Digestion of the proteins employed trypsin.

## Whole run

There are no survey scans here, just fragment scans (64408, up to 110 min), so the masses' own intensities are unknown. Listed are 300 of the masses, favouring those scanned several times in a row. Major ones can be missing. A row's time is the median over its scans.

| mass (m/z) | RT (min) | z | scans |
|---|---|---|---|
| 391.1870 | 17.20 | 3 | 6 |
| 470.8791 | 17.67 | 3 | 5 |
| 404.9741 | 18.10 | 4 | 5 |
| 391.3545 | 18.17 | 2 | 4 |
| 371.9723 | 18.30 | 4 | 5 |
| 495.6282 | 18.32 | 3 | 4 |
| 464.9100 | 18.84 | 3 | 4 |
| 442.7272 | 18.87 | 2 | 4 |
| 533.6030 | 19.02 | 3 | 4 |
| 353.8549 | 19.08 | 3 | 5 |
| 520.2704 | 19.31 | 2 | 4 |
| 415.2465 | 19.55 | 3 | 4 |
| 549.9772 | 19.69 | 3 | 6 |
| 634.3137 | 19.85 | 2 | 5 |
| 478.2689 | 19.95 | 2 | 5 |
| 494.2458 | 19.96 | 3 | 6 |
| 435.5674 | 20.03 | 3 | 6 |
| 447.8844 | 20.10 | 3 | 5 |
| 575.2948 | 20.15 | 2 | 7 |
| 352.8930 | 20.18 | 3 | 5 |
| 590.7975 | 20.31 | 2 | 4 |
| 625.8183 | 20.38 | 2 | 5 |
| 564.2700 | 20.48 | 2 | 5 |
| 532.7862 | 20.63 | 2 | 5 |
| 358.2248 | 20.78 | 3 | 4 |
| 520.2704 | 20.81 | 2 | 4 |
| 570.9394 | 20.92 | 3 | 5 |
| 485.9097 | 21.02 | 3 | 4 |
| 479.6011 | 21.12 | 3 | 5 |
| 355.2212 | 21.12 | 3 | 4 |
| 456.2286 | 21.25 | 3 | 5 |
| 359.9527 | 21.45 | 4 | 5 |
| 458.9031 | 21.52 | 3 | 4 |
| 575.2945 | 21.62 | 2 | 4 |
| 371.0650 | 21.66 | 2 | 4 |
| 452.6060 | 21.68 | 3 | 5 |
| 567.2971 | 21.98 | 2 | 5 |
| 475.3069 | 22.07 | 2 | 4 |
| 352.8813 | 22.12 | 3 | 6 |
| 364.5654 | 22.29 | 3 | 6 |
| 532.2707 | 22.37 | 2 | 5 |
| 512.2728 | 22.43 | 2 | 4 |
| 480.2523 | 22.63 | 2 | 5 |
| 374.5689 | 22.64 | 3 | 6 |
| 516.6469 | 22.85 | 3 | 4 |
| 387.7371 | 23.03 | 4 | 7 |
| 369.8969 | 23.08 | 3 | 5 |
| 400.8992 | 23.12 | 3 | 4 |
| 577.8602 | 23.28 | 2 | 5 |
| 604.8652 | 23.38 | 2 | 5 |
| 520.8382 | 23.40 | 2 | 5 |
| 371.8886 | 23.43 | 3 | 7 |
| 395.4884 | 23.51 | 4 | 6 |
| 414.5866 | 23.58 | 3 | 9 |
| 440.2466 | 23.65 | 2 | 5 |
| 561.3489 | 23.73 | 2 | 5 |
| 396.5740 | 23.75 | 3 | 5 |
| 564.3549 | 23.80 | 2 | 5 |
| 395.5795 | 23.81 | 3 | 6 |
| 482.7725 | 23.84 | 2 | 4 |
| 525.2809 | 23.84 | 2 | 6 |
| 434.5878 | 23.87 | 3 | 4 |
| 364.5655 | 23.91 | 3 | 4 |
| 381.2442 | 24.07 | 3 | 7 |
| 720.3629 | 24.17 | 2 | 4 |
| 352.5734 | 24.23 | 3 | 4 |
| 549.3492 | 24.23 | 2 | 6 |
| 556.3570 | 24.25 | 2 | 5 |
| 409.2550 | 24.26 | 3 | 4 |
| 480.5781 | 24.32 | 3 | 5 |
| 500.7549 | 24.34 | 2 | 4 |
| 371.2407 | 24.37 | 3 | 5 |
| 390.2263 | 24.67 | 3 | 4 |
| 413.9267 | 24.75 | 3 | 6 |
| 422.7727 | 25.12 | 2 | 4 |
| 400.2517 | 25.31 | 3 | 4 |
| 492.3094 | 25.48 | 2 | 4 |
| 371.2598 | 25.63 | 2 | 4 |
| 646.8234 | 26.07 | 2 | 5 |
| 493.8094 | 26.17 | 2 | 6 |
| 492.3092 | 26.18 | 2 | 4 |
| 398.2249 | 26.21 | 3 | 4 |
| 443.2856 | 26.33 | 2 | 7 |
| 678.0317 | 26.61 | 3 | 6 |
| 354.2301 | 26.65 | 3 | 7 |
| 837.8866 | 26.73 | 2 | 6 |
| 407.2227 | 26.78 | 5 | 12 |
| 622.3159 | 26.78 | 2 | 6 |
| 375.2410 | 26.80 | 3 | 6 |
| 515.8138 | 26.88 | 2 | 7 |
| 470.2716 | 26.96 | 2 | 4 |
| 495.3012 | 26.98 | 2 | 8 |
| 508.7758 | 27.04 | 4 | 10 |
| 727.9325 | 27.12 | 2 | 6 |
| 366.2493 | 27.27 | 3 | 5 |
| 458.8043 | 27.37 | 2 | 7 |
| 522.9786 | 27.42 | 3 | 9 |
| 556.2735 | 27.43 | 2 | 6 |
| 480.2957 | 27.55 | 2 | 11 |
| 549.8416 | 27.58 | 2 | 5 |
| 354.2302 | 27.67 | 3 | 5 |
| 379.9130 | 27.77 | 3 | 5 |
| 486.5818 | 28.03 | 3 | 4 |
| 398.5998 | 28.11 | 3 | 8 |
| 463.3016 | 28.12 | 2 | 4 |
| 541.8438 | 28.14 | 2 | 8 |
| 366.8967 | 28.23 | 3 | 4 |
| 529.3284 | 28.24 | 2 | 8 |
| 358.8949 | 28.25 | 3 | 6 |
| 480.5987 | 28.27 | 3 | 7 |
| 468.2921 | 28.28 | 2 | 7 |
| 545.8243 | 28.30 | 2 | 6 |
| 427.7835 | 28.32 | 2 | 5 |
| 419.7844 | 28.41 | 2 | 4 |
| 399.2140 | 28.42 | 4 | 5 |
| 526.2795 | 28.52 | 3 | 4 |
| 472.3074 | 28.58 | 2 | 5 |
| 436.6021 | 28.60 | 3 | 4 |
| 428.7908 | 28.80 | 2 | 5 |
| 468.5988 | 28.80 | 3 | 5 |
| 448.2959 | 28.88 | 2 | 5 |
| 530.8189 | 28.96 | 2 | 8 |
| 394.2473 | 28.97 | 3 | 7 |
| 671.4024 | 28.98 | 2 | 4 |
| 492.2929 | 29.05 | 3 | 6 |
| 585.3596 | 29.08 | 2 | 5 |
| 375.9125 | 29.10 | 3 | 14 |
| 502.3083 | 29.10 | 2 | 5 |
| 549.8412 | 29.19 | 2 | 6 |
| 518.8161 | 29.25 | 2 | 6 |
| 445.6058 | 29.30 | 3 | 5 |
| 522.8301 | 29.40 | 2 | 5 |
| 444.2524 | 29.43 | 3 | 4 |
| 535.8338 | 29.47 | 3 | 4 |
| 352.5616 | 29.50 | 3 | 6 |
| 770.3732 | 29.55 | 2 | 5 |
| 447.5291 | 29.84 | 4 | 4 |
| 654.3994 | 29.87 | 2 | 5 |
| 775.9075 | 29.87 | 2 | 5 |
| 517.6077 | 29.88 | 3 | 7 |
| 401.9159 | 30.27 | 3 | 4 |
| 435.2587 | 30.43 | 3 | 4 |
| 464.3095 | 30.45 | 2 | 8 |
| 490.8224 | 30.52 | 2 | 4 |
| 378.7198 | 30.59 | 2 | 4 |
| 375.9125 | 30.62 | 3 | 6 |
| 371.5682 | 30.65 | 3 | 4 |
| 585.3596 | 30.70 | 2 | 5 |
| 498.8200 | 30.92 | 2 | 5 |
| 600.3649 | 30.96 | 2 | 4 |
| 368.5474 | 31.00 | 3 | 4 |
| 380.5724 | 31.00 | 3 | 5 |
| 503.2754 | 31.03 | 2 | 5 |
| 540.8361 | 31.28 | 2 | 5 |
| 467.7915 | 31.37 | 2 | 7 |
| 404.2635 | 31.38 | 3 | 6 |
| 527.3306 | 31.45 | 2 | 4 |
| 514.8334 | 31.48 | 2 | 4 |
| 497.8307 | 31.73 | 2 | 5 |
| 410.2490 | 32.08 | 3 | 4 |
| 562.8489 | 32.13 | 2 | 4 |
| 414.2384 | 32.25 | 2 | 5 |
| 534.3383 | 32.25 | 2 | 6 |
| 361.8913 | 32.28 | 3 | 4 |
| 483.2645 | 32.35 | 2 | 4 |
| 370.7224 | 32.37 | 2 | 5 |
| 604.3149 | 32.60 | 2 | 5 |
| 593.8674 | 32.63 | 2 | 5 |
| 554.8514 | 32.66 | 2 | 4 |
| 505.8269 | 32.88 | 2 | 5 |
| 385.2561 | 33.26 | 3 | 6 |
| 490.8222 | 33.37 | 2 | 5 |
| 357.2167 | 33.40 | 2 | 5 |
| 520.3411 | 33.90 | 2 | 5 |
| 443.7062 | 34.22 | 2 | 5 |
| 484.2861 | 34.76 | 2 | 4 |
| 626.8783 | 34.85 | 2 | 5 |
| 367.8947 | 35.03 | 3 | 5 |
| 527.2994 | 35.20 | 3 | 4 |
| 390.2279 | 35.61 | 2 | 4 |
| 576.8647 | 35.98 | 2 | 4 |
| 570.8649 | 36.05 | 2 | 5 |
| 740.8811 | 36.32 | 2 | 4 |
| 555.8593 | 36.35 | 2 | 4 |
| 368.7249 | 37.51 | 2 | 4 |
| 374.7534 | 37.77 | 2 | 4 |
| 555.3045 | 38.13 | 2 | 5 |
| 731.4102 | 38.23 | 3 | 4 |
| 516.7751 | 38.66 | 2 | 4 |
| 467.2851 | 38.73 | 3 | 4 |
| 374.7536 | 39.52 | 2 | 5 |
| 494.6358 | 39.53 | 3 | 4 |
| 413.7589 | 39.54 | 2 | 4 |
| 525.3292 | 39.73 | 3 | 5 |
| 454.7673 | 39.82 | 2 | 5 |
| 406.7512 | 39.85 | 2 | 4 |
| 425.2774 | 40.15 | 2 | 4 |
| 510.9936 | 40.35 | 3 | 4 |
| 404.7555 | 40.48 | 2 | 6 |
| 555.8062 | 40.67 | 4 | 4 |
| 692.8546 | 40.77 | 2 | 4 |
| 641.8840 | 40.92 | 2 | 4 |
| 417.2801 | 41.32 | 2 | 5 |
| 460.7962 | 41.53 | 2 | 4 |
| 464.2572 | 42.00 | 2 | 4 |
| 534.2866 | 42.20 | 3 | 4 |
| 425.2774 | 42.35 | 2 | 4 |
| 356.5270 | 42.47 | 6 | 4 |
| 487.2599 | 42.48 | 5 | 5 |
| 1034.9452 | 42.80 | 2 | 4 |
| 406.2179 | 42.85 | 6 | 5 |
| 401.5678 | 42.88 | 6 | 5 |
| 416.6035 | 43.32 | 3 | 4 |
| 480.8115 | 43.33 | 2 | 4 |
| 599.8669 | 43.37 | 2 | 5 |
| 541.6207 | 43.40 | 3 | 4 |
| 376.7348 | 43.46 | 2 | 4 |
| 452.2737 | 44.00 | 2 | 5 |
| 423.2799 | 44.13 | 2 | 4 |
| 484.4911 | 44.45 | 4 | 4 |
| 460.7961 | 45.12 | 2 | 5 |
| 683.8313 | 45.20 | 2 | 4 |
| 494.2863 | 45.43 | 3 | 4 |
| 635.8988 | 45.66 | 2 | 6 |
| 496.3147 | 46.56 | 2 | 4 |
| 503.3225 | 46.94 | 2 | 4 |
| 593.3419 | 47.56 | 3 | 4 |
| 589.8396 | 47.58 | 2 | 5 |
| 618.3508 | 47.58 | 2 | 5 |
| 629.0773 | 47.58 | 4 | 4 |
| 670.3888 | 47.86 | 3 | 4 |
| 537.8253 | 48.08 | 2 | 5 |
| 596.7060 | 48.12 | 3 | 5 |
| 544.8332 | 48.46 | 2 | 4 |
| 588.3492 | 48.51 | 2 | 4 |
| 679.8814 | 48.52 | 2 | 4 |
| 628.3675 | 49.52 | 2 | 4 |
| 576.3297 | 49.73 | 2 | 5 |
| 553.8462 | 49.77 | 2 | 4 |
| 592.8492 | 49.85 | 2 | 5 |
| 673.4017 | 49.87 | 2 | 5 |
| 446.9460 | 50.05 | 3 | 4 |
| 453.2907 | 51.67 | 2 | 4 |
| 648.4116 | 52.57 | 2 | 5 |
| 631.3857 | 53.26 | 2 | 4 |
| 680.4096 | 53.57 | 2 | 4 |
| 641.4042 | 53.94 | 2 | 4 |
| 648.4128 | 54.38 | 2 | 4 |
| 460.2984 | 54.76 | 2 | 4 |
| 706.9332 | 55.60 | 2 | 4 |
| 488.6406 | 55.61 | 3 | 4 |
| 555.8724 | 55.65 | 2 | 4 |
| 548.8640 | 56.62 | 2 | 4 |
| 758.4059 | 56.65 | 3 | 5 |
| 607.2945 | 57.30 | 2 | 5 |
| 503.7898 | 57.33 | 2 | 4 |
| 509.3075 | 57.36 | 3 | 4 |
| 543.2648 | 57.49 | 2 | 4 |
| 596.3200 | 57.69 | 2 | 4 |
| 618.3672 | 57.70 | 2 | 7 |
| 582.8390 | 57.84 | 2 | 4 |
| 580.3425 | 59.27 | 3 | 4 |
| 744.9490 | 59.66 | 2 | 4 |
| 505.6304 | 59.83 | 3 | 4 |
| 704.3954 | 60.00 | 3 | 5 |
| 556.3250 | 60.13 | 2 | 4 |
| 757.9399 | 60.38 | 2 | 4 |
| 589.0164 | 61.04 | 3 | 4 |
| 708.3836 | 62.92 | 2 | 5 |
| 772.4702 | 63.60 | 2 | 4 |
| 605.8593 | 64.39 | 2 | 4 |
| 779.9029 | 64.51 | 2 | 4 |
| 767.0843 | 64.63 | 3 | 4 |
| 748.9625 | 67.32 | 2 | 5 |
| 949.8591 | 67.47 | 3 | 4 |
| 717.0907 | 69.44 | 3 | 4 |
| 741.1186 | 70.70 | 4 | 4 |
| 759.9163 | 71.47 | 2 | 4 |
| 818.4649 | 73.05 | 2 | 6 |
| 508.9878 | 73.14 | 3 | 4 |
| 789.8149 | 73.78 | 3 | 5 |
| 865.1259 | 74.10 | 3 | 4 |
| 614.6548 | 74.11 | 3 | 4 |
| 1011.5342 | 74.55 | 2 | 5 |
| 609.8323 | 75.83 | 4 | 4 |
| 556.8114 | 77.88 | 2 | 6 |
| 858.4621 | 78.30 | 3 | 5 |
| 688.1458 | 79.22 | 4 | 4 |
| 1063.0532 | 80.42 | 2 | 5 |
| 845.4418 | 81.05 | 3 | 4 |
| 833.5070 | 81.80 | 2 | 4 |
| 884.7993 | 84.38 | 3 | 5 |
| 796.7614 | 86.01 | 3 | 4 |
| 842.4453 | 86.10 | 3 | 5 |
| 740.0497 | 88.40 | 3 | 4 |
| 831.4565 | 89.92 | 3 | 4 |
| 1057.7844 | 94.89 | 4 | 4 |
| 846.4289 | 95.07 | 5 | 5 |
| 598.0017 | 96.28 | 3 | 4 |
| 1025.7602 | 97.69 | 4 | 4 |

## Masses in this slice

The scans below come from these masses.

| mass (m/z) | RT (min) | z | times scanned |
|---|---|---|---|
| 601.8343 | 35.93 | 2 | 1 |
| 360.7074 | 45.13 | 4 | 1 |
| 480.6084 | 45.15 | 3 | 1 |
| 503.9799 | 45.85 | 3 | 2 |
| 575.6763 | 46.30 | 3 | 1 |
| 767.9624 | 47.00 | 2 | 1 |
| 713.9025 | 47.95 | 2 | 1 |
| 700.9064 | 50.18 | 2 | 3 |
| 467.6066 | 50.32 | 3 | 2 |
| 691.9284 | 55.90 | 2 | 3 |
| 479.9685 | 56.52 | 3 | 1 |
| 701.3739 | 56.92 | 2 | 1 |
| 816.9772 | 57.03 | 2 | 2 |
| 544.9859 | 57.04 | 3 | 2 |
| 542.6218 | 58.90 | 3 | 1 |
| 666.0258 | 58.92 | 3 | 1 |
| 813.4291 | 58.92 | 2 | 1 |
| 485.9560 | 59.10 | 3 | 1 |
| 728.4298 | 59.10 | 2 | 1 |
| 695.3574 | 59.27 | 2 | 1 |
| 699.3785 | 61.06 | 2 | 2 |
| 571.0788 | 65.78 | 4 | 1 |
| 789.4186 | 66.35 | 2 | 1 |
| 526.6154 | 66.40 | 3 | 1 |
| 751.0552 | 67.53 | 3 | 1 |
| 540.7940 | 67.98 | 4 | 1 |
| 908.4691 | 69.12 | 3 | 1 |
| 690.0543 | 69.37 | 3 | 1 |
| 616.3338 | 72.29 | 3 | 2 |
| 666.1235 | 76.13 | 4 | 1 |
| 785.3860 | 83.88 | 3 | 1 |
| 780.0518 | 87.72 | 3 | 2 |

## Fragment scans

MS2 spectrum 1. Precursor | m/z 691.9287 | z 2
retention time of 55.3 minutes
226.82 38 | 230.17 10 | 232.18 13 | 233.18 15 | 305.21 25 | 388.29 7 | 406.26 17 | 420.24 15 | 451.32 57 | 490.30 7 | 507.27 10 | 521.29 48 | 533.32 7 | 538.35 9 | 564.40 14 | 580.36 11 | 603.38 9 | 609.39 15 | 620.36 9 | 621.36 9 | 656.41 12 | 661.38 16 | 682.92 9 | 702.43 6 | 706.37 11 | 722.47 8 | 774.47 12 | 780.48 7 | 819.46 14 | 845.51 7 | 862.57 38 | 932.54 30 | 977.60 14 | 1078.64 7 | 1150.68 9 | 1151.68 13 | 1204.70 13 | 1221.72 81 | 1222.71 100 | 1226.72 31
Peptide call: [+304.2071]-DIQIASK[+304.2071]
Match confidence: very strong
Identified fragments: 305.21 [whole tag], 420.24 [b1], 451.32 [y1], 533.32 [b2], 538.35 [y2], 609.39 [y3], 661.38 [b3], 682.92 [parent-18^2+], 722.47 [y4], 774.47 [b4], 845.51 [b5], 932.54 [b6]

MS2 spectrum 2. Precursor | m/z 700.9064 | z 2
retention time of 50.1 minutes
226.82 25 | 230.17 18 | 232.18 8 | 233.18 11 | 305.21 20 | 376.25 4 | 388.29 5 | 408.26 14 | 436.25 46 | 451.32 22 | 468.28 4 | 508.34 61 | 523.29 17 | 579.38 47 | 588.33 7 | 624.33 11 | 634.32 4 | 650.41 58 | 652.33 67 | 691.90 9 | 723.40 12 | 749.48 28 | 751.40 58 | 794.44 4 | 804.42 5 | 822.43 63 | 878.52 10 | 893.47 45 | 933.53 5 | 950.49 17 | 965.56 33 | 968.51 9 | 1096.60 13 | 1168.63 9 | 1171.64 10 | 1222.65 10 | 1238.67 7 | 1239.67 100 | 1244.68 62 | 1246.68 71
Peptide call: [+304.2071]-MSEVAAGK[+304.2071]
Match confidence: very strong
Identified fragments: 305.21 [whole tag], 408.26 [a1], 436.25 [b1], 451.32 [y1], 508.34 [y2], 523.29 [b2], 579.38 [y3], 624.33 [a3], 634.32 [b3-18], 650.41 [y4], 652.33 [b3], 691.90 [parent-18^2+], 723.40 [a4], 749.48 [y5], 751.40 [b4], 794.44 [a5], 804.42 [b5-18], 822.43 [b5], 878.52 [y6], 893.47 [b6], 950.49 [b7], 965.56 [y7]

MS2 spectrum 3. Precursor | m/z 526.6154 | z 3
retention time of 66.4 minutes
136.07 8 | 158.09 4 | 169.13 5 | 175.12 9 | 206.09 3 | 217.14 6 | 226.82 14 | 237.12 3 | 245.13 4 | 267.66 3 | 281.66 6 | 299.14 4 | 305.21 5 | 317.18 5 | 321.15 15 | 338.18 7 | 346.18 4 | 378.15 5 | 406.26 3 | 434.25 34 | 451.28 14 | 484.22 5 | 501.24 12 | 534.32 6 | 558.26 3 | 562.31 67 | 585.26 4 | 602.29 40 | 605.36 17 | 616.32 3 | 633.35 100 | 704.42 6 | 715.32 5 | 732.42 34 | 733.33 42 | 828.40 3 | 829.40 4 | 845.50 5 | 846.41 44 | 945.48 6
Peptide call: [+304.2071]-EQAVLMTYYR
Match confidence: very strong
Identified fragments: 136.07 [imm. Y], 158.09 [y1-17], 175.12 [y1], 217.14 [internal LM-28], 245.13 [internal LM], 305.21 [whole tag], 321.15 [y2-17], 338.18 [y2], 346.18 [internal LMT], 406.26 [a1], 434.25 [b1], 484.22 [y3-17], 501.24 [y3], 534.32 [a2], 562.31 [b2], 585.26 [y4-17], 602.29 [y4], 605.36 [a3], 616.32 [b3-17], 633.35 [b3], 704.42 [a4], 715.32 [y5-18], 732.42 [b4], 733.33 [y5], 828.40 [y6-18], 845.50 [b5], 846.41 [y6], 945.48 [y7]

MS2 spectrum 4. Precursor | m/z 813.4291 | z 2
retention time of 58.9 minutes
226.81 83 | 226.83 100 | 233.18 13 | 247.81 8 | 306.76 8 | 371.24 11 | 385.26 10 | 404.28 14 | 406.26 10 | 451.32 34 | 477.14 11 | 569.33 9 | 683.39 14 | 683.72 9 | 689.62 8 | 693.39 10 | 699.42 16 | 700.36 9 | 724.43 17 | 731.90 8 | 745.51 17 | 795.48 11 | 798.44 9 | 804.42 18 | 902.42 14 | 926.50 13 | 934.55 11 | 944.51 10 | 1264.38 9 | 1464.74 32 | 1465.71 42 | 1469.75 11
Peptide call: [+304.2071]-TYMSDC[+57.0215]LK[+304.2071]
Match confidence: very strong
Identified fragments: 406.26 [b1], 451.32 [y1], 569.33 [b2], 700.36 [b3], 724.43 [y3], 804.42 [parent-18^2+], 902.42 [b5], 926.50 [y5]

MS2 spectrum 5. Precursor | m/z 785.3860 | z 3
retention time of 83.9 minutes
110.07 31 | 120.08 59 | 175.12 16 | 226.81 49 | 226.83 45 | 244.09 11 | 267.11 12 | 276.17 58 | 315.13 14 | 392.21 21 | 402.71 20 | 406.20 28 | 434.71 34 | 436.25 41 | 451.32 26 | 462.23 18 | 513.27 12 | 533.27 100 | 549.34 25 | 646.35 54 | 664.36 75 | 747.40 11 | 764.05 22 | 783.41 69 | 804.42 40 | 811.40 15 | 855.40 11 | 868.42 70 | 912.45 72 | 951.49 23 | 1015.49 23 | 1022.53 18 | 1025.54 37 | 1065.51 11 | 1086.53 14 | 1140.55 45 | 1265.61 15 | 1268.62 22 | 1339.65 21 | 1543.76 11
Peptide call: [+304.2071]-MLDM[+15.9949]GFAQDIEHIAGETR
Match confidence: very strong
Identified fragments: 110.07 [imm. H], 120.08 [imm. F], 175.12 [y1], 244.09 [internal QD], 267.11 [internal EH], 276.17 [y2], 315.13 [internal AQD], 392.21 [y7^2+], 436.25 [b1], 462.23 [y4], 513.27 [y9^2+], 533.27 [y5], 549.34 [b2], 646.35 [y6], 664.36 [b3], 747.40 [b4-64], 764.05 [parent-64^3+], 783.41 [y7], 804.42 [b5-64], 811.40 [b4], 868.42 [b5], 912.45 [y8], 951.49 [b6-64], 1015.49 [b6], 1022.53 [b7-64], 1025.54 [y9], 1086.53 [b7], 1140.55 [y10], 1265.61 [b9-64], 1268.62 [y11], 1339.65 [y12]

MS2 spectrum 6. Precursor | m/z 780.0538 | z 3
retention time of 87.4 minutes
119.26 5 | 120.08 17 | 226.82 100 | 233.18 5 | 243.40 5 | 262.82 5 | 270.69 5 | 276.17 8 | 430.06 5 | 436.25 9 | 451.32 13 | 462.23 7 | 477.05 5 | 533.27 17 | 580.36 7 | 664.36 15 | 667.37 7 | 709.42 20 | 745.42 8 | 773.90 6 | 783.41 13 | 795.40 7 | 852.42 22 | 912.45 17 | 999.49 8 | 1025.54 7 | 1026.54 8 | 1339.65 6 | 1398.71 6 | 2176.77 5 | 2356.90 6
Against scan 5, the neutral mass is about 16.00 Da lighter. The peaks in common include scan 5's b3, y2, y4, y5, y7, y8, y9 and y12. Shifted by that mass: scan 5's b4 to 795.40, b5 to 852.42, b6 to 999.49.
Peptide call: [+304.2071]-MLDMGFAQDIEHIAGETR
Match confidence: very strong
Identified fragments: 120.08 [imm. F], 276.17 [y2], 436.25 [b1], 462.23 [y4], 533.27 [y5], 664.36 [b3], 783.41 [y7], 795.40 [b4], 852.42 [b5], 912.45 [y8], 999.49 [b6], 1025.54 [y9], 1026.54 [y9 isotope], 1339.65 [y12]

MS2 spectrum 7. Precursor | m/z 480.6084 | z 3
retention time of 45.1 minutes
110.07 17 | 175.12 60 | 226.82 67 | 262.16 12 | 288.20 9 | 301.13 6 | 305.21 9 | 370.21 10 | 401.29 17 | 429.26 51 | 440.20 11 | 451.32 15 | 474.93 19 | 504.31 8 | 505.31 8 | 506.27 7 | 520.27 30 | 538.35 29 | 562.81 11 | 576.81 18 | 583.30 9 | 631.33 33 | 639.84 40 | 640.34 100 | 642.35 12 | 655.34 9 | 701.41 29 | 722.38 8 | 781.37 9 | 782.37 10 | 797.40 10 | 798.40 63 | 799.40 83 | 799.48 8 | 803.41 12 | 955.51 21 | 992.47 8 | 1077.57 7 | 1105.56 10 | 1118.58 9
Peptide call: [+304.2071]-YDRYHLIR
Match confidence: very strong
Identified fragments: 110.07 [imm. H], 175.12 [y1], 288.20 [y2], 305.21 [whole tag], 370.21 [b3^2+], 401.29 [y3], 429.26 [y6^2+], 474.93 [parent-17^3+], 520.27 [b5^2+], 538.35 [y4], 576.81 [b6^2+], 583.30 [b2], 701.41 [y5], 722.38 [b3-17], 955.51 [y7-17]

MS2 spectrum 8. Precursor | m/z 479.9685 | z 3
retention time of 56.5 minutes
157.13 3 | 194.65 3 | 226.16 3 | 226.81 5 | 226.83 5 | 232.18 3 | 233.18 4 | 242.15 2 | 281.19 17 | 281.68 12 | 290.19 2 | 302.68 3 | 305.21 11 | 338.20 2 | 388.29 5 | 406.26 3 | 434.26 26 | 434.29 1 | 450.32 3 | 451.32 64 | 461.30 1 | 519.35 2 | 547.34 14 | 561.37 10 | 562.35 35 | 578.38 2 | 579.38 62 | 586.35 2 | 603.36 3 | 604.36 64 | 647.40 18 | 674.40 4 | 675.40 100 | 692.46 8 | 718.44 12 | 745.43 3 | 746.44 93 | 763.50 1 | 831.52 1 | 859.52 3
Peptide call: [+304.2071]-EIGAAIQK[+304.2071]
Match confidence: very strong
Identified fragments: 226.16 [y1^2+], 242.15 [internal IQ], 281.68 [y2-17^2+], 290.19 [y2^2+], 305.21 [whole tag], 406.26 [a1], 434.26 [b1], 434.29 [y1-17], 451.32 [y1], 519.35 [a2], 547.34 [b2], 561.37 [y2-18], 562.35 [y2-17], 579.38 [y2], 586.35 [b3-18], 604.36 [b3], 647.40 [a4], 675.40 [b4], 692.46 [y3], 718.44 [a5], 746.44 [b5], 763.50 [y4], 831.52 [a6], 859.52 [b6]

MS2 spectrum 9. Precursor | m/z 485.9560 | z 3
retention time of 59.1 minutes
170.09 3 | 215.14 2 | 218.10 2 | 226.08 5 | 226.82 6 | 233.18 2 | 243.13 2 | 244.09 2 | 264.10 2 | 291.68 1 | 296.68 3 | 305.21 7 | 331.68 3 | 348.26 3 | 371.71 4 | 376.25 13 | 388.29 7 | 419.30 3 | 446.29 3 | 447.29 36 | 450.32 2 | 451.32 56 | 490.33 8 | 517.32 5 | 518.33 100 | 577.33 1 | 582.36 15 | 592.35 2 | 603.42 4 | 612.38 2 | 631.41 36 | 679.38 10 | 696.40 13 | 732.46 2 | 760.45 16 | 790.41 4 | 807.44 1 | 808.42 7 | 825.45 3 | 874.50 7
Peptide call: [+304.2071]-AAALENMK[+304.2071]
Match confidence: very strong
Identified fragments: 215.14 [internal LE-28], 226.08 [internal EN-18], 243.13 [internal LE], 244.09 [internal EN], 291.68 [y2^2+], 305.21 [whole tag], 348.26 [a1], 376.25 [b1], 419.30 [a2], 447.29 [b2], 451.32 [y1], 490.33 [a3], 518.33 [b3], 582.36 [y2], 603.42 [a4], 631.41 [b4], 679.38 [y3-17], 696.40 [y3], 732.46 [a5], 760.45 [b5], 807.44 [y4-18], 808.42 [y4-17], 825.45 [y4], 874.50 [b6]

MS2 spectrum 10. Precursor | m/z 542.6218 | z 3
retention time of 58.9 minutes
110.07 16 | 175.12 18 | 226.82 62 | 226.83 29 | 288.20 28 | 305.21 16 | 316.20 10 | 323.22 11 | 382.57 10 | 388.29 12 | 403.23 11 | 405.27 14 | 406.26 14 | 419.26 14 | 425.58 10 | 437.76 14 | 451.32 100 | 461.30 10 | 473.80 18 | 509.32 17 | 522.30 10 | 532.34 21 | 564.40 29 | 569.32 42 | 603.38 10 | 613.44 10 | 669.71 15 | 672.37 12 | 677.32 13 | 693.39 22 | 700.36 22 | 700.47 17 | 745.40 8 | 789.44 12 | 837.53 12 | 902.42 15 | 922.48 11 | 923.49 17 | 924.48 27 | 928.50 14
Same neutral mass as scan 4, at another charge and at about the same time. Shared peaks include that scan's b1, b2, b3, b5 and y1.
Peptide call: [+304.2071]-TYMSDC[+57.0215]LK[+304.2071]
Match confidence: very strong
Identified fragments: 305.21 [whole tag], 406.26 [b1], 451.32 [y1], 564.40 [y2], 569.32 [b2], 672.37 [a3], 700.36 [b3], 902.42 [b5]

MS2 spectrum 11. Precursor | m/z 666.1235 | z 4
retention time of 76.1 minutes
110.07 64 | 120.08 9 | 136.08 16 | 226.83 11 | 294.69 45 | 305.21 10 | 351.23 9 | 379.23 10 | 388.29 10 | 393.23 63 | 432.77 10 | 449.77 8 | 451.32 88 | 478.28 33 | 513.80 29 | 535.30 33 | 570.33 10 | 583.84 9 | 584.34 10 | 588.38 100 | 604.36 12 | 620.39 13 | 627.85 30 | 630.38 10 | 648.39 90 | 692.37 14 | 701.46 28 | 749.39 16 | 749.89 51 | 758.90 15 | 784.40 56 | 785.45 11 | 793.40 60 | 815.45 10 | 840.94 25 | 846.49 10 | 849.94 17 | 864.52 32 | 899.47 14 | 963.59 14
Peptide call: [+304.2071]-ETIHLGALDEDSIVYIHK[+304.2071]
Match confidence: very strong
Identified fragments: 110.07 [imm. H], 136.08 [imm. Y], 294.69 [y2^2+], 305.21 [whole tag], 351.23 [y3^2+], 393.23 [b4^2+], 432.77 [y4^2+], 449.77 [b5^2+], 451.32 [y1], 478.28 [b6^2+], 513.80 [b7^2+], 535.30 [b2], 570.33 [b8^2+], 588.38 [y2], 620.39 [a3], 627.85 [b9^2+], 630.38 [b3-18], 648.39 [b3], 692.37 [b10^2+], 701.46 [y3], 749.89 [b11^2+], 784.40 [b12-18^2+], 785.45 [b4], 793.40 [b12^2+], 840.94 [b13-18^2+], 849.94 [b13^2+], 864.52 [y4], 899.47 [b14^2+], 963.59 [y5]

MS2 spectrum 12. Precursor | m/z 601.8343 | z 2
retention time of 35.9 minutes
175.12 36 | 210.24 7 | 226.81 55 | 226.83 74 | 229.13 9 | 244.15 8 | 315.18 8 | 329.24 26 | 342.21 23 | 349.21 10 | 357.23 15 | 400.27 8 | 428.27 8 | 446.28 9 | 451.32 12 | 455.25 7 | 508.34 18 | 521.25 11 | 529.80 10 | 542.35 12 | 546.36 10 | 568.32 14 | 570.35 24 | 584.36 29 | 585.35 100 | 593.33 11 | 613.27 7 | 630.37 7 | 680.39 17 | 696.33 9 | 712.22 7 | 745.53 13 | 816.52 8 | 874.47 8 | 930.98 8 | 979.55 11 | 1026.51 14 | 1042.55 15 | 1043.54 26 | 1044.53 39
Peptide call: no confident match

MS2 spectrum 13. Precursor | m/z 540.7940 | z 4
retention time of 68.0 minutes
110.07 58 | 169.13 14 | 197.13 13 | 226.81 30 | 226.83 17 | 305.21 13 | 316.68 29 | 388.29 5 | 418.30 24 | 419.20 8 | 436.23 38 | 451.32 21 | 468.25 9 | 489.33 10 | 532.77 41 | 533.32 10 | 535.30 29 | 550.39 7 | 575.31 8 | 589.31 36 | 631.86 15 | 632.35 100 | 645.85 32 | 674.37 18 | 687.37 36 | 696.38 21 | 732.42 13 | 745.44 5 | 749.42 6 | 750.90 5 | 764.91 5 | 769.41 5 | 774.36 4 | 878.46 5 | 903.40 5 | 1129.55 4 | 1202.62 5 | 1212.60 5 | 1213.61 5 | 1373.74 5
Peptide call: [+304.2071]-MLRDDEILTHPVFNR
Match confidence: very strong
Identified fragments: 110.07 [imm. H], 169.13 [internal PV-28], 197.13 [internal PV], 305.21 [whole tag], 316.68 [y5^2+], 419.20 [y3-17], 436.23 [y3], 468.25 [b5^2+], 532.77 [b6^2+], 535.30 [y4], 589.31 [b7^2+], 632.35 [y5], 645.85 [b8^2+], 687.37 [b9-18^2+], 696.38 [b9^2+], 764.91 [b10^2+], 769.41 [y6], 1373.74 [b9-18]

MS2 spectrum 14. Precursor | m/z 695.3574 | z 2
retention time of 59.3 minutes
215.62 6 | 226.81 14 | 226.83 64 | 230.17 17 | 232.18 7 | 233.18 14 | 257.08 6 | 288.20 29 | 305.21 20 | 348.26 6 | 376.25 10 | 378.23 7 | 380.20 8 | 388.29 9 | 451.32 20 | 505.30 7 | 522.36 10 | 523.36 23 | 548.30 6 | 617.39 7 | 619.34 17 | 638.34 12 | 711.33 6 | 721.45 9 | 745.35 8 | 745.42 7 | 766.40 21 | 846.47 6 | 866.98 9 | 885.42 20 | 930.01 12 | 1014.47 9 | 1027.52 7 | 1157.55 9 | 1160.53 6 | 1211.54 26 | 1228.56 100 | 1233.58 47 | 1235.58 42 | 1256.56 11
Peptide call: [+304.2071]-AENFFNTSR
Match confidence: strong
Identified fragments: 305.21 [whole tag], 348.26 [a1], 376.25 [b1], 505.30 [b2], 619.34 [b3], 766.40 [b4], 885.42 [y7], 1014.47 [y8], 1027.52 [b6]

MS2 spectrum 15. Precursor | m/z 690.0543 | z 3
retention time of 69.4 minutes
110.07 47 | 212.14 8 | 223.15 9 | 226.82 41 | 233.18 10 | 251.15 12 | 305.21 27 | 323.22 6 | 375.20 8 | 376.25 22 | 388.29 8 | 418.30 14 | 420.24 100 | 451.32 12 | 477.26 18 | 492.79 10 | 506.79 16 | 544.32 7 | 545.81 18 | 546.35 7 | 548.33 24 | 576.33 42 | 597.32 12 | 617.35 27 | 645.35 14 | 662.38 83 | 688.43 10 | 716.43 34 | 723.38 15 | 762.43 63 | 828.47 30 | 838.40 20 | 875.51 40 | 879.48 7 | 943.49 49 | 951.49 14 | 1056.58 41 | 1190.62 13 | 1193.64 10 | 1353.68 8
Peptide call: [+304.2071]-LQTDLHIDGNLQQLR
Match confidence: very strong
Identified fragments: 110.07 [imm. H], 305.21 [whole tag], 418.30 [b1], 506.79 [b6^2+], 544.32 [y4], 546.35 [b2], 597.32 [y10^2+], 645.35 [y11-17^2+], 762.43 [b4], 828.47 [y7], 875.51 [b5], 943.49 [y8], 1056.58 [y9], 1193.64 [y10]

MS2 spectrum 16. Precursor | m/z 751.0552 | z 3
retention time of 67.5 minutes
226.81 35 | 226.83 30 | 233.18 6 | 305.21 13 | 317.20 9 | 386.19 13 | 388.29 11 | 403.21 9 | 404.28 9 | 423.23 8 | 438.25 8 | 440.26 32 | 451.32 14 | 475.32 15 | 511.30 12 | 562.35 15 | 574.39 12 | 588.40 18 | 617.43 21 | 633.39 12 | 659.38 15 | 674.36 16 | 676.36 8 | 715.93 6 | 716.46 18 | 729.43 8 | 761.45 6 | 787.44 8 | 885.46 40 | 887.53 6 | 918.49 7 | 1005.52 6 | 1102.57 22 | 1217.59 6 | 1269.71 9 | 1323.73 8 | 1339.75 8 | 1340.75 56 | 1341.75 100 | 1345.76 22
Peptide call: [+304.2071]-VALQGNM[+15.9949]DPSMLYAPPAR
Match confidence: very strong
Identified fragments: 305.21 [whole tag], 404.28 [b1], 423.23 [y4-17], 440.26 [y4], 475.32 [b2], 511.30 [y5], 588.40 [b3], 674.36 [y6], 716.46 [b4], 787.44 [y7], 887.53 [b6], 918.49 [y8], 1005.52 [y9], 1102.57 [y10], 1217.59 [y11]

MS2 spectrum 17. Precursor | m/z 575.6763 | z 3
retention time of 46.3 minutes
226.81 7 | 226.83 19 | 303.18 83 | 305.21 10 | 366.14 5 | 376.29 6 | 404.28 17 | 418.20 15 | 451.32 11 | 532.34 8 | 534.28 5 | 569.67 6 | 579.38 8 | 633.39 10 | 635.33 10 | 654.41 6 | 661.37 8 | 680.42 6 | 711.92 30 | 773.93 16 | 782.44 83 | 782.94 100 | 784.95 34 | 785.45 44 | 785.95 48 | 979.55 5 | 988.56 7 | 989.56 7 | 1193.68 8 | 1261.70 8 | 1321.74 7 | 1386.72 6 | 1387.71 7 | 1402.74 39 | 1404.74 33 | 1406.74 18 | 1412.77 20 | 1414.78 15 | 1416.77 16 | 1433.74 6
Peptide call: [+304.2071]-VQTIK[+304.2071]EDGAR
Match confidence: very strong
Identified fragments: 303.18 [y3], 305.21 [whole tag], 376.29 [a1], 404.28 [b1], 418.20 [y4], 532.34 [b2], 569.67 [parent-18^3+], 633.39 [b3], 654.41 [b6^2+], 661.37 [y9^2+], 711.92 [b7^2+], 979.55 [y6], 1193.68 [y8], 1321.74 [y9]

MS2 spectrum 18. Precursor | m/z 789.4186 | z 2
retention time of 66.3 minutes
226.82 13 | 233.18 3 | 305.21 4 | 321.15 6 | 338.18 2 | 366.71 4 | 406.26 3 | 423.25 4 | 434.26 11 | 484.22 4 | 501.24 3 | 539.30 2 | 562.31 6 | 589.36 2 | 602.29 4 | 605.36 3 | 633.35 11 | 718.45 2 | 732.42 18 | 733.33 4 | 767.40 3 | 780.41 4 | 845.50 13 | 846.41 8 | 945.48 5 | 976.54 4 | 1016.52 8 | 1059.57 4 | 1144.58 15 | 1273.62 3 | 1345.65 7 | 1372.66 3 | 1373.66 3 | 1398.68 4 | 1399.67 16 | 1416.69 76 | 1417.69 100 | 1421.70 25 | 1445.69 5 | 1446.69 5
Same neutral mass as scan 3, in a different charge state and at about the same time. Shared peaks include scan 3's b4, b5, y2, y3, y4, y5, y6 and y7.
Peptide call: [+304.2071]-EQAVLMTYYR
Match confidence: very strong
Identified fragments: 305.21 [whole tag], 321.15 [y2-17], 338.18 [y2], 406.26 [a1], 434.26 [b1], 484.22 [y3-17], 501.24 [y3], 562.31 [b2], 602.29 [y4], 605.36 [a3], 633.35 [b3], 732.42 [b4], 733.33 [y5], 780.41 [parent-18^2+], 845.50 [b5], 846.41 [y6], 945.48 [y7], 976.54 [b6], 1016.52 [y8], 1059.57 [b7-18], 1144.58 [y9]

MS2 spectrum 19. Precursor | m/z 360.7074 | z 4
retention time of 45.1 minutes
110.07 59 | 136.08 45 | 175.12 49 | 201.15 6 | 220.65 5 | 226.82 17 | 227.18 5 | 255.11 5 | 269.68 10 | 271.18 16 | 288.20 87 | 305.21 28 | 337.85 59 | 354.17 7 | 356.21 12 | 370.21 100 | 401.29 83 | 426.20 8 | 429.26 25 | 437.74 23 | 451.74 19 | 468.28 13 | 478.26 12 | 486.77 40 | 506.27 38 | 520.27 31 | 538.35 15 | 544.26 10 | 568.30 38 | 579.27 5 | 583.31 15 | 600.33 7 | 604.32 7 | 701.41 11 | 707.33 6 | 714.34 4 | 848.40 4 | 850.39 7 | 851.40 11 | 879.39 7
The same neutral mass as scan 7, at another charge and at about the same time. The peaks in common include scan 7's b3^2+, b5^2+, y1, y2, y3, y4, y5 and y6^2+.
Peptide call: [+304.2071]-YDRYHLIR
Match confidence: very strong
Identified fragments: 110.07 [imm. H], 136.08 [imm. Y], 175.12 [y1], 201.15 [y3^2+], 227.18 [internal LI], 269.68 [y4^2+], 271.18 [y2-17], 288.20 [y2], 305.21 [whole tag], 356.21 [parent-18^4+], 370.21 [b3^2+], 401.29 [y3], 429.26 [y6^2+], 451.74 [b4^2+], 468.28 [b1], 478.26 [y7-17^2+], 486.77 [y7^2+], 520.27 [b5^2+], 538.35 [y4], 583.31 [b2], 701.41 [y5]

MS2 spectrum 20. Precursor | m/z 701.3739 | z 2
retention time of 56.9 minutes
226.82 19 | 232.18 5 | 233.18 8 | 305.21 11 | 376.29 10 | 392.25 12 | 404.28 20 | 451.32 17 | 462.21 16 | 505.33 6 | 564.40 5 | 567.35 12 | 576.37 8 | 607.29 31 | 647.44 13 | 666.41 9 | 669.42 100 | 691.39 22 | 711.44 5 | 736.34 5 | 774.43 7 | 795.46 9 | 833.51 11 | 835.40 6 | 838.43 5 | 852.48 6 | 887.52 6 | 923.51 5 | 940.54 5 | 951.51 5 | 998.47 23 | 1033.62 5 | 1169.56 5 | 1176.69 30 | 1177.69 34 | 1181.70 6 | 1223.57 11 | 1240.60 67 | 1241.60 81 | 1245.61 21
Peptide call: [+304.2071]-VYVEGAW[+3.9949]NR
Match confidence: strong
Identified fragments: 305.21 [whole tag], 376.29 [a1], 404.28 [b1], 462.21 [y3-17], 567.35 [b2], 607.29 [y5], 666.41 [b3], 736.34 [y6], 795.46 [b4], 835.40 [y7], 852.48 [b5], 923.51 [b6], 998.47 [y8]

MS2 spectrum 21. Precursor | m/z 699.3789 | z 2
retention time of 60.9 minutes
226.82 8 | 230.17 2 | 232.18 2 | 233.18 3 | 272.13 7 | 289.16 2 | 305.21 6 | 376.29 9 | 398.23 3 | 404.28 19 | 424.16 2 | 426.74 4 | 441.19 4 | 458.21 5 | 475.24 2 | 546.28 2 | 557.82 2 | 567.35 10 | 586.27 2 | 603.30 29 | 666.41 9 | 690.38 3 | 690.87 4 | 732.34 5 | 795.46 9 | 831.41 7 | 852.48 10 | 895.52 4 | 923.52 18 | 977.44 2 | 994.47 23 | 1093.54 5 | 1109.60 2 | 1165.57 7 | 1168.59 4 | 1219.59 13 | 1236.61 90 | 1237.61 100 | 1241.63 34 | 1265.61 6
Compared with scan 20, the neutral mass is about 3.99 Da lighter. Recurring here: that scan's b1, b2, b3, b4, b5 and b6. Shifted by that mass: scan 20's y5 to 603.30, y6 to 732.34, y7 to 831.41, y8 to 994.47.
Peptide call: [+304.2071]-VYVEGAWNR
Match confidence: very strong
Identified fragments: 272.13 [y2-17], 289.16 [y2], 305.21 [whole tag], 376.29 [a1], 404.28 [b1], 458.21 [y3-17], 475.24 [y3], 546.28 [y4], 567.35 [b2], 586.27 [y5-17], 603.30 [y5], 666.41 [b3], 690.38 [parent-18^2+], 690.87 [parent-17^2+], 732.34 [y6], 795.46 [b4], 831.41 [y7], 852.48 [b5], 895.52 [a6], 923.52 [b6], 977.44 [y8-17], 994.47 [y8], 1109.60 [b7]

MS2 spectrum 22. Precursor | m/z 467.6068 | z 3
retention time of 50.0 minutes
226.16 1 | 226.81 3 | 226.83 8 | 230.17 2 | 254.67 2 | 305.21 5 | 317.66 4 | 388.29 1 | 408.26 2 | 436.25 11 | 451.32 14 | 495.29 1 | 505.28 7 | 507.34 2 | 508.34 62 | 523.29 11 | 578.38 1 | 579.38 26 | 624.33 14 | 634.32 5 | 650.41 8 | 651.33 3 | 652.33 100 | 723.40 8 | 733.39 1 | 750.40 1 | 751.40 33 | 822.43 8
Same neutral mass as scan 2, at another charge and at about the same time. The peaks in common include scan 2's b2, b3, b4, b5, y1, y2, y3 and y4.
Peptide call: [+304.2071]-MSEVAAGK[+304.2071]
Match confidence: very strong
Identified fragments: 226.16 [y1^2+], 254.67 [y2^2+], 305.21 [whole tag], 408.26 [a1], 436.25 [b1], 451.32 [y1], 495.29 [a2], 505.28 [b2-18], 508.34 [y2], 523.29 [b2], 579.38 [y3], 624.33 [a3], 634.32 [b3-18], 650.41 [y4], 652.33 [b3], 723.40 [a4], 733.39 [b4-18], 751.40 [b4], 822.43 [b5]

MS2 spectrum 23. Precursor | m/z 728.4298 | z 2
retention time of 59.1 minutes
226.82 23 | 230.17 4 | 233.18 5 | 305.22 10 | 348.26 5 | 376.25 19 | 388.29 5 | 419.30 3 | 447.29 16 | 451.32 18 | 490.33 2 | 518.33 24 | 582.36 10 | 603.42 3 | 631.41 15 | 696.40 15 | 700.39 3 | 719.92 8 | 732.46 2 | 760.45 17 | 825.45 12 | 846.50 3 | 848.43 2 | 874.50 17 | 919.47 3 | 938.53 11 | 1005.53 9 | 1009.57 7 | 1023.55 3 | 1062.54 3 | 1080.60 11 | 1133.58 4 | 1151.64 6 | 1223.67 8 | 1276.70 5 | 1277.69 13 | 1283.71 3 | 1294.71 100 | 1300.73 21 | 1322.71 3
The same neutral mass as scan 9, in a different charge state and at about the same time. The peaks in common include scan 9's b3, b4, b5, b6, y1, y2, y3 and y4.
Peptide call: [+304.2071]-AAALENMK[+304.2071]
Match confidence: very strong
Identified fragments: 305.22 [whole tag], 348.26 [a1], 376.25 [b1], 419.30 [a2], 447.29 [b2], 451.32 [y1], 490.33 [a3], 518.33 [b3], 582.36 [y2], 603.42 [a4], 631.41 [b4], 696.40 [y3], 719.92 [parent-17^2+], 732.46 [a5], 760.45 [b5], 825.45 [y4], 846.50 [a6], 874.50 [b6], 938.53 [y5], 1005.53 [b7], 1009.57 [y6], 1080.60 [y7]

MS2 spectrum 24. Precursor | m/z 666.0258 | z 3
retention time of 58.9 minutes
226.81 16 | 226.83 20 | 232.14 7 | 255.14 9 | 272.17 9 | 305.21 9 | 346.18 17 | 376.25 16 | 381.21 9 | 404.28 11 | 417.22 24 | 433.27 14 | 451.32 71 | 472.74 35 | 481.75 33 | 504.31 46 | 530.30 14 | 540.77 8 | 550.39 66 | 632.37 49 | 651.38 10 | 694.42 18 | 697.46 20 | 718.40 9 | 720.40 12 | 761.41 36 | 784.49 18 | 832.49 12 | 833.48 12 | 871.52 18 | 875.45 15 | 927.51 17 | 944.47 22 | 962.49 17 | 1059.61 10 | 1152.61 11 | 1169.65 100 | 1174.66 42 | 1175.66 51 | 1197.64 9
Peptide call: [+304.2071]-AGAQENSYSSFVK[+304.2071]
Match confidence: very strong
Identified fragments: 305.21 [whole tag], 376.25 [b1], 433.27 [b2], 451.32 [y1], 504.31 [b3], 550.39 [y2], 632.37 [b4], 697.46 [y3], 761.41 [b5], 784.49 [y4], 871.52 [y5], 875.45 [b6], 944.47 [b7-18], 962.49 [b7]

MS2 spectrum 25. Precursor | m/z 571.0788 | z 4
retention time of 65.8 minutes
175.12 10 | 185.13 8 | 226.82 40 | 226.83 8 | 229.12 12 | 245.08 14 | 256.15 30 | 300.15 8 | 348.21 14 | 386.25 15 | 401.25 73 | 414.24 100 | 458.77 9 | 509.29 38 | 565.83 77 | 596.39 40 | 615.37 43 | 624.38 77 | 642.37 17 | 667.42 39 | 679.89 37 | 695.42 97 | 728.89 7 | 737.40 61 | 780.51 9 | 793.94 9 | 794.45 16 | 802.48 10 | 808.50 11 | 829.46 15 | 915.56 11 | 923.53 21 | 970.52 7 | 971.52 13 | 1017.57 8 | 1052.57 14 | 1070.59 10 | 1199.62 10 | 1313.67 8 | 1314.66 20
Peptide call: RGSLPIALDEVITDGHK[+304.2071]R
Match confidence: very strong
Identified fragments: 175.12 [y1], 185.13 [internal IA], 229.12 [internal LD], 245.08 [internal DE], 256.15 [b5^2+], 300.15 [internal ALD], 348.21 [b7^2+], 386.25 [a4], 401.25 [y4^2+], 414.24 [b4], 458.77 [y5^2+], 509.29 [y6^2+], 565.83 [y7^2+], 596.39 [a6], 615.37 [y8^2+], 624.38 [b6], 667.42 [a7], 679.89 [y9^2+], 695.42 [b7], 728.89 [y10-17^2+], 737.40 [y10^2+], 793.94 [y11^2+], 794.45 [y11^2+ isotope], 808.50 [b8], 829.46 [y12^2+], 923.53 [b9], 1017.57 [y6], 1052.57 [b10]

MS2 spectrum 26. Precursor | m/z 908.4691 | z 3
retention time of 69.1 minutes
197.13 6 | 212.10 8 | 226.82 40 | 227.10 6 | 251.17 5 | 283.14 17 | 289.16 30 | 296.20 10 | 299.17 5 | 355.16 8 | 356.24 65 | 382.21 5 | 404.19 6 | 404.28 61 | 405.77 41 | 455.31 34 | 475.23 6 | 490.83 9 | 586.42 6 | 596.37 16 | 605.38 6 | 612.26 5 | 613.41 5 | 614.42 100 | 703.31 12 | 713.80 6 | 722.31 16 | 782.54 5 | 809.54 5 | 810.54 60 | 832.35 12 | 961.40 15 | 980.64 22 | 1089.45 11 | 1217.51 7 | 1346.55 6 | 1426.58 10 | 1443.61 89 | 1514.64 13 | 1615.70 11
Peptide call: [+304.2071]-VPLPVVAQTAPEQQEENNADNR
Match confidence: very strong
Identified fragments: 197.13 [internal PV], 227.10 [internal PE], 289.16 [y2], 296.20 [internal PVV], 299.17 [internal VAQ], 355.16 [internal PEQ], 404.19 [y3], 404.28 [b1], 475.23 [y4], 586.42 [a3], 612.26 [internal PEQQE], 614.42 [b3], 703.31 [y6], 713.80 [y12-17^2+], 722.31 [y12^2+], 782.54 [a5], 810.54 [b5], 832.35 [y7], 961.40 [y8], 980.64 [b7], 1089.45 [y9], 1217.51 [y10], 1346.55 [y11], 1426.58 [y12-17], 1443.61 [y12], 1514.64 [y13], 1615.70 [y14]

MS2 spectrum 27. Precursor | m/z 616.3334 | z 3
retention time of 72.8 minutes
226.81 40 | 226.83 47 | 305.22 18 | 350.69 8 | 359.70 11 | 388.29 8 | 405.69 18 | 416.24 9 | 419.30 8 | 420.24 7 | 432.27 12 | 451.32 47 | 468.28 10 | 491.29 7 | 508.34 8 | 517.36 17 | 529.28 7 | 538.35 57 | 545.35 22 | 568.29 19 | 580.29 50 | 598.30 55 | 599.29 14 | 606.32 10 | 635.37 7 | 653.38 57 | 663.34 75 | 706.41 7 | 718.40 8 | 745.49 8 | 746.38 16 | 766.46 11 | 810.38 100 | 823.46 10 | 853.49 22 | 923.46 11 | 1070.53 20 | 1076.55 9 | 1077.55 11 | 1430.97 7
Peptide call: [+304.2071]-WDGM[+15.9949]LASLDSK[+304.2071]
Match confidence: very strong
Identified fragments: 305.22 [whole tag], 451.32 [y1], 491.29 [b1], 538.35 [y2], 606.32 [b2], 635.37 [y3-18], 653.38 [y3], 663.34 [b3], 746.38 [b4-64], 766.46 [y4], 810.38 [b4], 853.49 [y5], 923.46 [b5]

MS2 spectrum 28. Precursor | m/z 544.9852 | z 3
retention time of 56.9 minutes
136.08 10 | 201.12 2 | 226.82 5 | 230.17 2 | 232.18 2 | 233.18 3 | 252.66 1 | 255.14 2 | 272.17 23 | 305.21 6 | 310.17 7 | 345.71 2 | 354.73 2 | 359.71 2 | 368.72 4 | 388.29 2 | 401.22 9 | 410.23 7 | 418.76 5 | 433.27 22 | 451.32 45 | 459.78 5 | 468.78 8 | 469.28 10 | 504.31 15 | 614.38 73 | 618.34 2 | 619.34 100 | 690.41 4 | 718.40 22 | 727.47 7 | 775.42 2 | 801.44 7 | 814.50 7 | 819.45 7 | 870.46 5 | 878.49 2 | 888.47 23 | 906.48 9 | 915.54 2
Peptide call: [+304.2071]-QADVTSIYK[+304.2071]
Match confidence: very strong
Identified fragments: 136.08 [imm. Y], 201.12 [internal VT], 305.21 [whole tag], 433.27 [b1], 451.32 [y1], 504.31 [b2], 614.38 [y2], 619.34 [b3], 690.41 [a4], 718.40 [b4], 727.47 [y3], 801.44 [b5-18], 814.50 [y4], 819.45 [b5], 878.49 [a6], 888.47 [b6-18], 906.48 [b6], 915.54 [y5]

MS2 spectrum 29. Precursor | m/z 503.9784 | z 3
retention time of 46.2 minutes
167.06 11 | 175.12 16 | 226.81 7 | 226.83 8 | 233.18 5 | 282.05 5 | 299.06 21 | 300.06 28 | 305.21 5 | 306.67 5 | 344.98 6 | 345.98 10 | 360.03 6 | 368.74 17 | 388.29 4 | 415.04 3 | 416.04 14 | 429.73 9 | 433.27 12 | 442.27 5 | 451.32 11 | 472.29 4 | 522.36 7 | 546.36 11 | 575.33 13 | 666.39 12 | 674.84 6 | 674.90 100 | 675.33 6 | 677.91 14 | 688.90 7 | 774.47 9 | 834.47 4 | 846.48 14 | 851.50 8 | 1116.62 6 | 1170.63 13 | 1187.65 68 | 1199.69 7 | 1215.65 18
Peptide call: [+304.2071]-GAIIDK[+304.2071]Q[+0.9840]R
Match confidence: moderate
Identified fragments: 175.12 [y1], 305.21 [whole tag], 368.74 [y3^2+], 433.27 [b2], 546.36 [b3], 774.47 [b5], 834.47 [y4-17], 851.50 [y4]

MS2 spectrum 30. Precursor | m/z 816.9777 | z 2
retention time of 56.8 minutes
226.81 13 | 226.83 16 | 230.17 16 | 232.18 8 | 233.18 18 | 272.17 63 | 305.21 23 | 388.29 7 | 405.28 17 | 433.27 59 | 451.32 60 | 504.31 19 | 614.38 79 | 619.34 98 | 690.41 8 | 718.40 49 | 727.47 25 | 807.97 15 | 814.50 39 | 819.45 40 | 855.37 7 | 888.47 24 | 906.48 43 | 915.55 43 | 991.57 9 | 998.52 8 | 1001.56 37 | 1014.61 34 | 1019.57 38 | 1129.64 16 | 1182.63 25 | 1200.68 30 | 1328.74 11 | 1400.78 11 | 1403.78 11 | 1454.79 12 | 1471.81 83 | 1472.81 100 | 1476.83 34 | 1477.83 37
Same neutral mass as scan 28, at another charge and at about the same time. Shared peaks include scan 28's b4, b5, b6, y1, y2, y3, y4 and y5.
Peptide call: [+304.2071]-QADVTSIYK[+304.2071]
Match confidence: very strong
Identified fragments: 305.21 [whole tag], 405.28 [a1], 433.27 [b1], 451.32 [y1], 504.31 [b2], 614.38 [y2], 619.34 [b3], 690.41 [a4], 718.40 [b4], 727.47 [y3], 807.97 [parent-18^2+], 814.50 [y4], 819.45 [b5], 888.47 [b6-18], 906.48 [b6], 915.55 [y5], 991.57 [a7], 1001.56 [b7-18], 1014.61 [y6], 1019.57 [b7], 1129.64 [y7], 1182.63 [b8], 1200.68 [y8]

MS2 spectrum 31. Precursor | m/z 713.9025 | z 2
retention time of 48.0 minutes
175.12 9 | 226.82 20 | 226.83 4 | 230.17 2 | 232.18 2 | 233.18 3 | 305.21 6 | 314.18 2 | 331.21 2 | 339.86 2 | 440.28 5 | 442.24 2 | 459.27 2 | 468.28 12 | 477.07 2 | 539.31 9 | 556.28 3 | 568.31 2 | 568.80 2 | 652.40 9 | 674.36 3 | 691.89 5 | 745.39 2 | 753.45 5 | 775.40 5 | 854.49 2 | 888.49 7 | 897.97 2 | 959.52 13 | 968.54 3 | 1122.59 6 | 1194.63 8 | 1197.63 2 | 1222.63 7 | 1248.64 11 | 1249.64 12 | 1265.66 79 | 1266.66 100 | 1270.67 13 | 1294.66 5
Peptide call: [+304.2071]-YALTTNQGVR
Match confidence: very strong
Identified fragments: 175.12 [y1], 305.21 [whole tag], 314.18 [y3-17], 331.21 [y3], 440.28 [a1], 442.24 [y4-17], 459.27 [y4], 468.28 [b1], 539.31 [b2], 556.28 [y5-17], 652.40 [b3], 674.36 [y6], 753.45 [b4], 775.40 [y7], 854.49 [b5], 888.49 [y8], 959.52 [y9], 968.54 [b6]

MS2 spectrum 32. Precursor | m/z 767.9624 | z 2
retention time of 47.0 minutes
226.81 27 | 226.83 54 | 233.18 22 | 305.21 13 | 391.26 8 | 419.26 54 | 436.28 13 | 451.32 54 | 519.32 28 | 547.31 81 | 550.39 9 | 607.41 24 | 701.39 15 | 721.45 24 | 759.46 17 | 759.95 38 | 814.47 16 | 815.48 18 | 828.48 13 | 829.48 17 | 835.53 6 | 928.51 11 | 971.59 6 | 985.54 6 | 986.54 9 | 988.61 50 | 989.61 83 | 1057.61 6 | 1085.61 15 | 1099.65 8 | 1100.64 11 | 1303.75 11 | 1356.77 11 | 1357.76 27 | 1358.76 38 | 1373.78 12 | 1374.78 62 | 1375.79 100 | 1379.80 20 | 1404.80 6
Peptide call: [+304.2071]-NQPGINGVK[+304.2071]
Match confidence: very strong
Identified fragments: 305.21 [whole tag], 391.26 [a1], 419.26 [b1], 451.32 [y1], 519.32 [a2], 547.31 [b2], 550.39 [y2], 607.41 [y3], 701.39 [b4], 721.45 [y4], 759.46 [parent-17^2+], 814.47 [b5], 928.51 [b6], 971.59 [y7-17], 985.54 [b7], 988.61 [y7], 1099.65 [y8-17]

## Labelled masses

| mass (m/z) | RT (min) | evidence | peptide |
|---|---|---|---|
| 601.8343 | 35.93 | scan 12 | unknown |
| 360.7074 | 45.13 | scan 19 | [+304.2071]-YDRYHLIR |
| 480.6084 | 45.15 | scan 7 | [+304.2071]-YDRYHLIR |
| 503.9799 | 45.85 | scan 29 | [+304.2071]-GAIIDK[+304.2071]Q[+0.9840]R (uncertain) |
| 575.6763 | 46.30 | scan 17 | [+304.2071]-VQTIK[+304.2071]EDGAR |
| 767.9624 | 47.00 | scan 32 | [+304.2071]-NQPGINGVK[+304.2071] |
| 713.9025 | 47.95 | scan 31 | [+304.2071]-YALTTNQGVR |
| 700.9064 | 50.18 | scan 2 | [+304.2071]-MSEVAAGK[+304.2071] |
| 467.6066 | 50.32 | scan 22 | [+304.2071]-MSEVAAGK[+304.2071] |
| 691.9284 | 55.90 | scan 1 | [+304.2071]-DIQIASK[+304.2071] |
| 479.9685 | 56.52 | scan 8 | [+304.2071]-EIGAAIQK[+304.2071] |
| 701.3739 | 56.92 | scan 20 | [+304.2071]-VYVEGAW[+3.9949]NR |
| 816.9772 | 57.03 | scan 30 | [+304.2071]-QADVTSIYK[+304.2071] |
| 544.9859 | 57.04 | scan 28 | [+304.2071]-QADVTSIYK[+304.2071] |
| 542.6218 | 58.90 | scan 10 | [+304.2071]-TYMSDC[+57.0215]LK[+304.2071] |
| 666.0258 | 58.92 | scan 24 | [+304.2071]-AGAQENSYSSFVK[+304.2071] |
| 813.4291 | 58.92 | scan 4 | [+304.2071]-TYMSDC[+57.0215]LK[+304.2071] |
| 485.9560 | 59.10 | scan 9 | [+304.2071]-AAALENMK[+304.2071] |
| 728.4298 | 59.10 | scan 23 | [+304.2071]-AAALENMK[+304.2071] |
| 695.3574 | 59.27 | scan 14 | [+304.2071]-AENFFNTSR |
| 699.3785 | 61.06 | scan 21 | [+304.2071]-VYVEGAWNR |
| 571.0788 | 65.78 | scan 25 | RGSLPIALDEVITDGHK[+304.2071]R |
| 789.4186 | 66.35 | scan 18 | [+304.2071]-EQAVLMTYYR |
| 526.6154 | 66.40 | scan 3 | [+304.2071]-EQAVLMTYYR |
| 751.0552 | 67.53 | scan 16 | [+304.2071]-VALQGNM[+15.9949]DPSMLYAPPAR |
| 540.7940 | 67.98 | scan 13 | [+304.2071]-MLRDDEILTHPVFNR |
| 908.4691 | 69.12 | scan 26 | [+304.2071]-VPLPVVAQTAPEQQEENNADNR |
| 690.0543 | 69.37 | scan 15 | [+304.2071]-LQTDLHIDGNLQQLR |
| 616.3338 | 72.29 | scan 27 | [+304.2071]-WDGM[+15.9949]LASLDSK[+304.2071] |
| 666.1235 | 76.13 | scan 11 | [+304.2071]-ETIHLGALDEDSIVYIHK[+304.2071] |
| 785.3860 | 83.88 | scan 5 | [+304.2071]-MLDM[+15.9949]GFAQDIEHIAGETR |
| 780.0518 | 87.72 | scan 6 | [+304.2071]-MLDMGFAQDIEHIAGETR |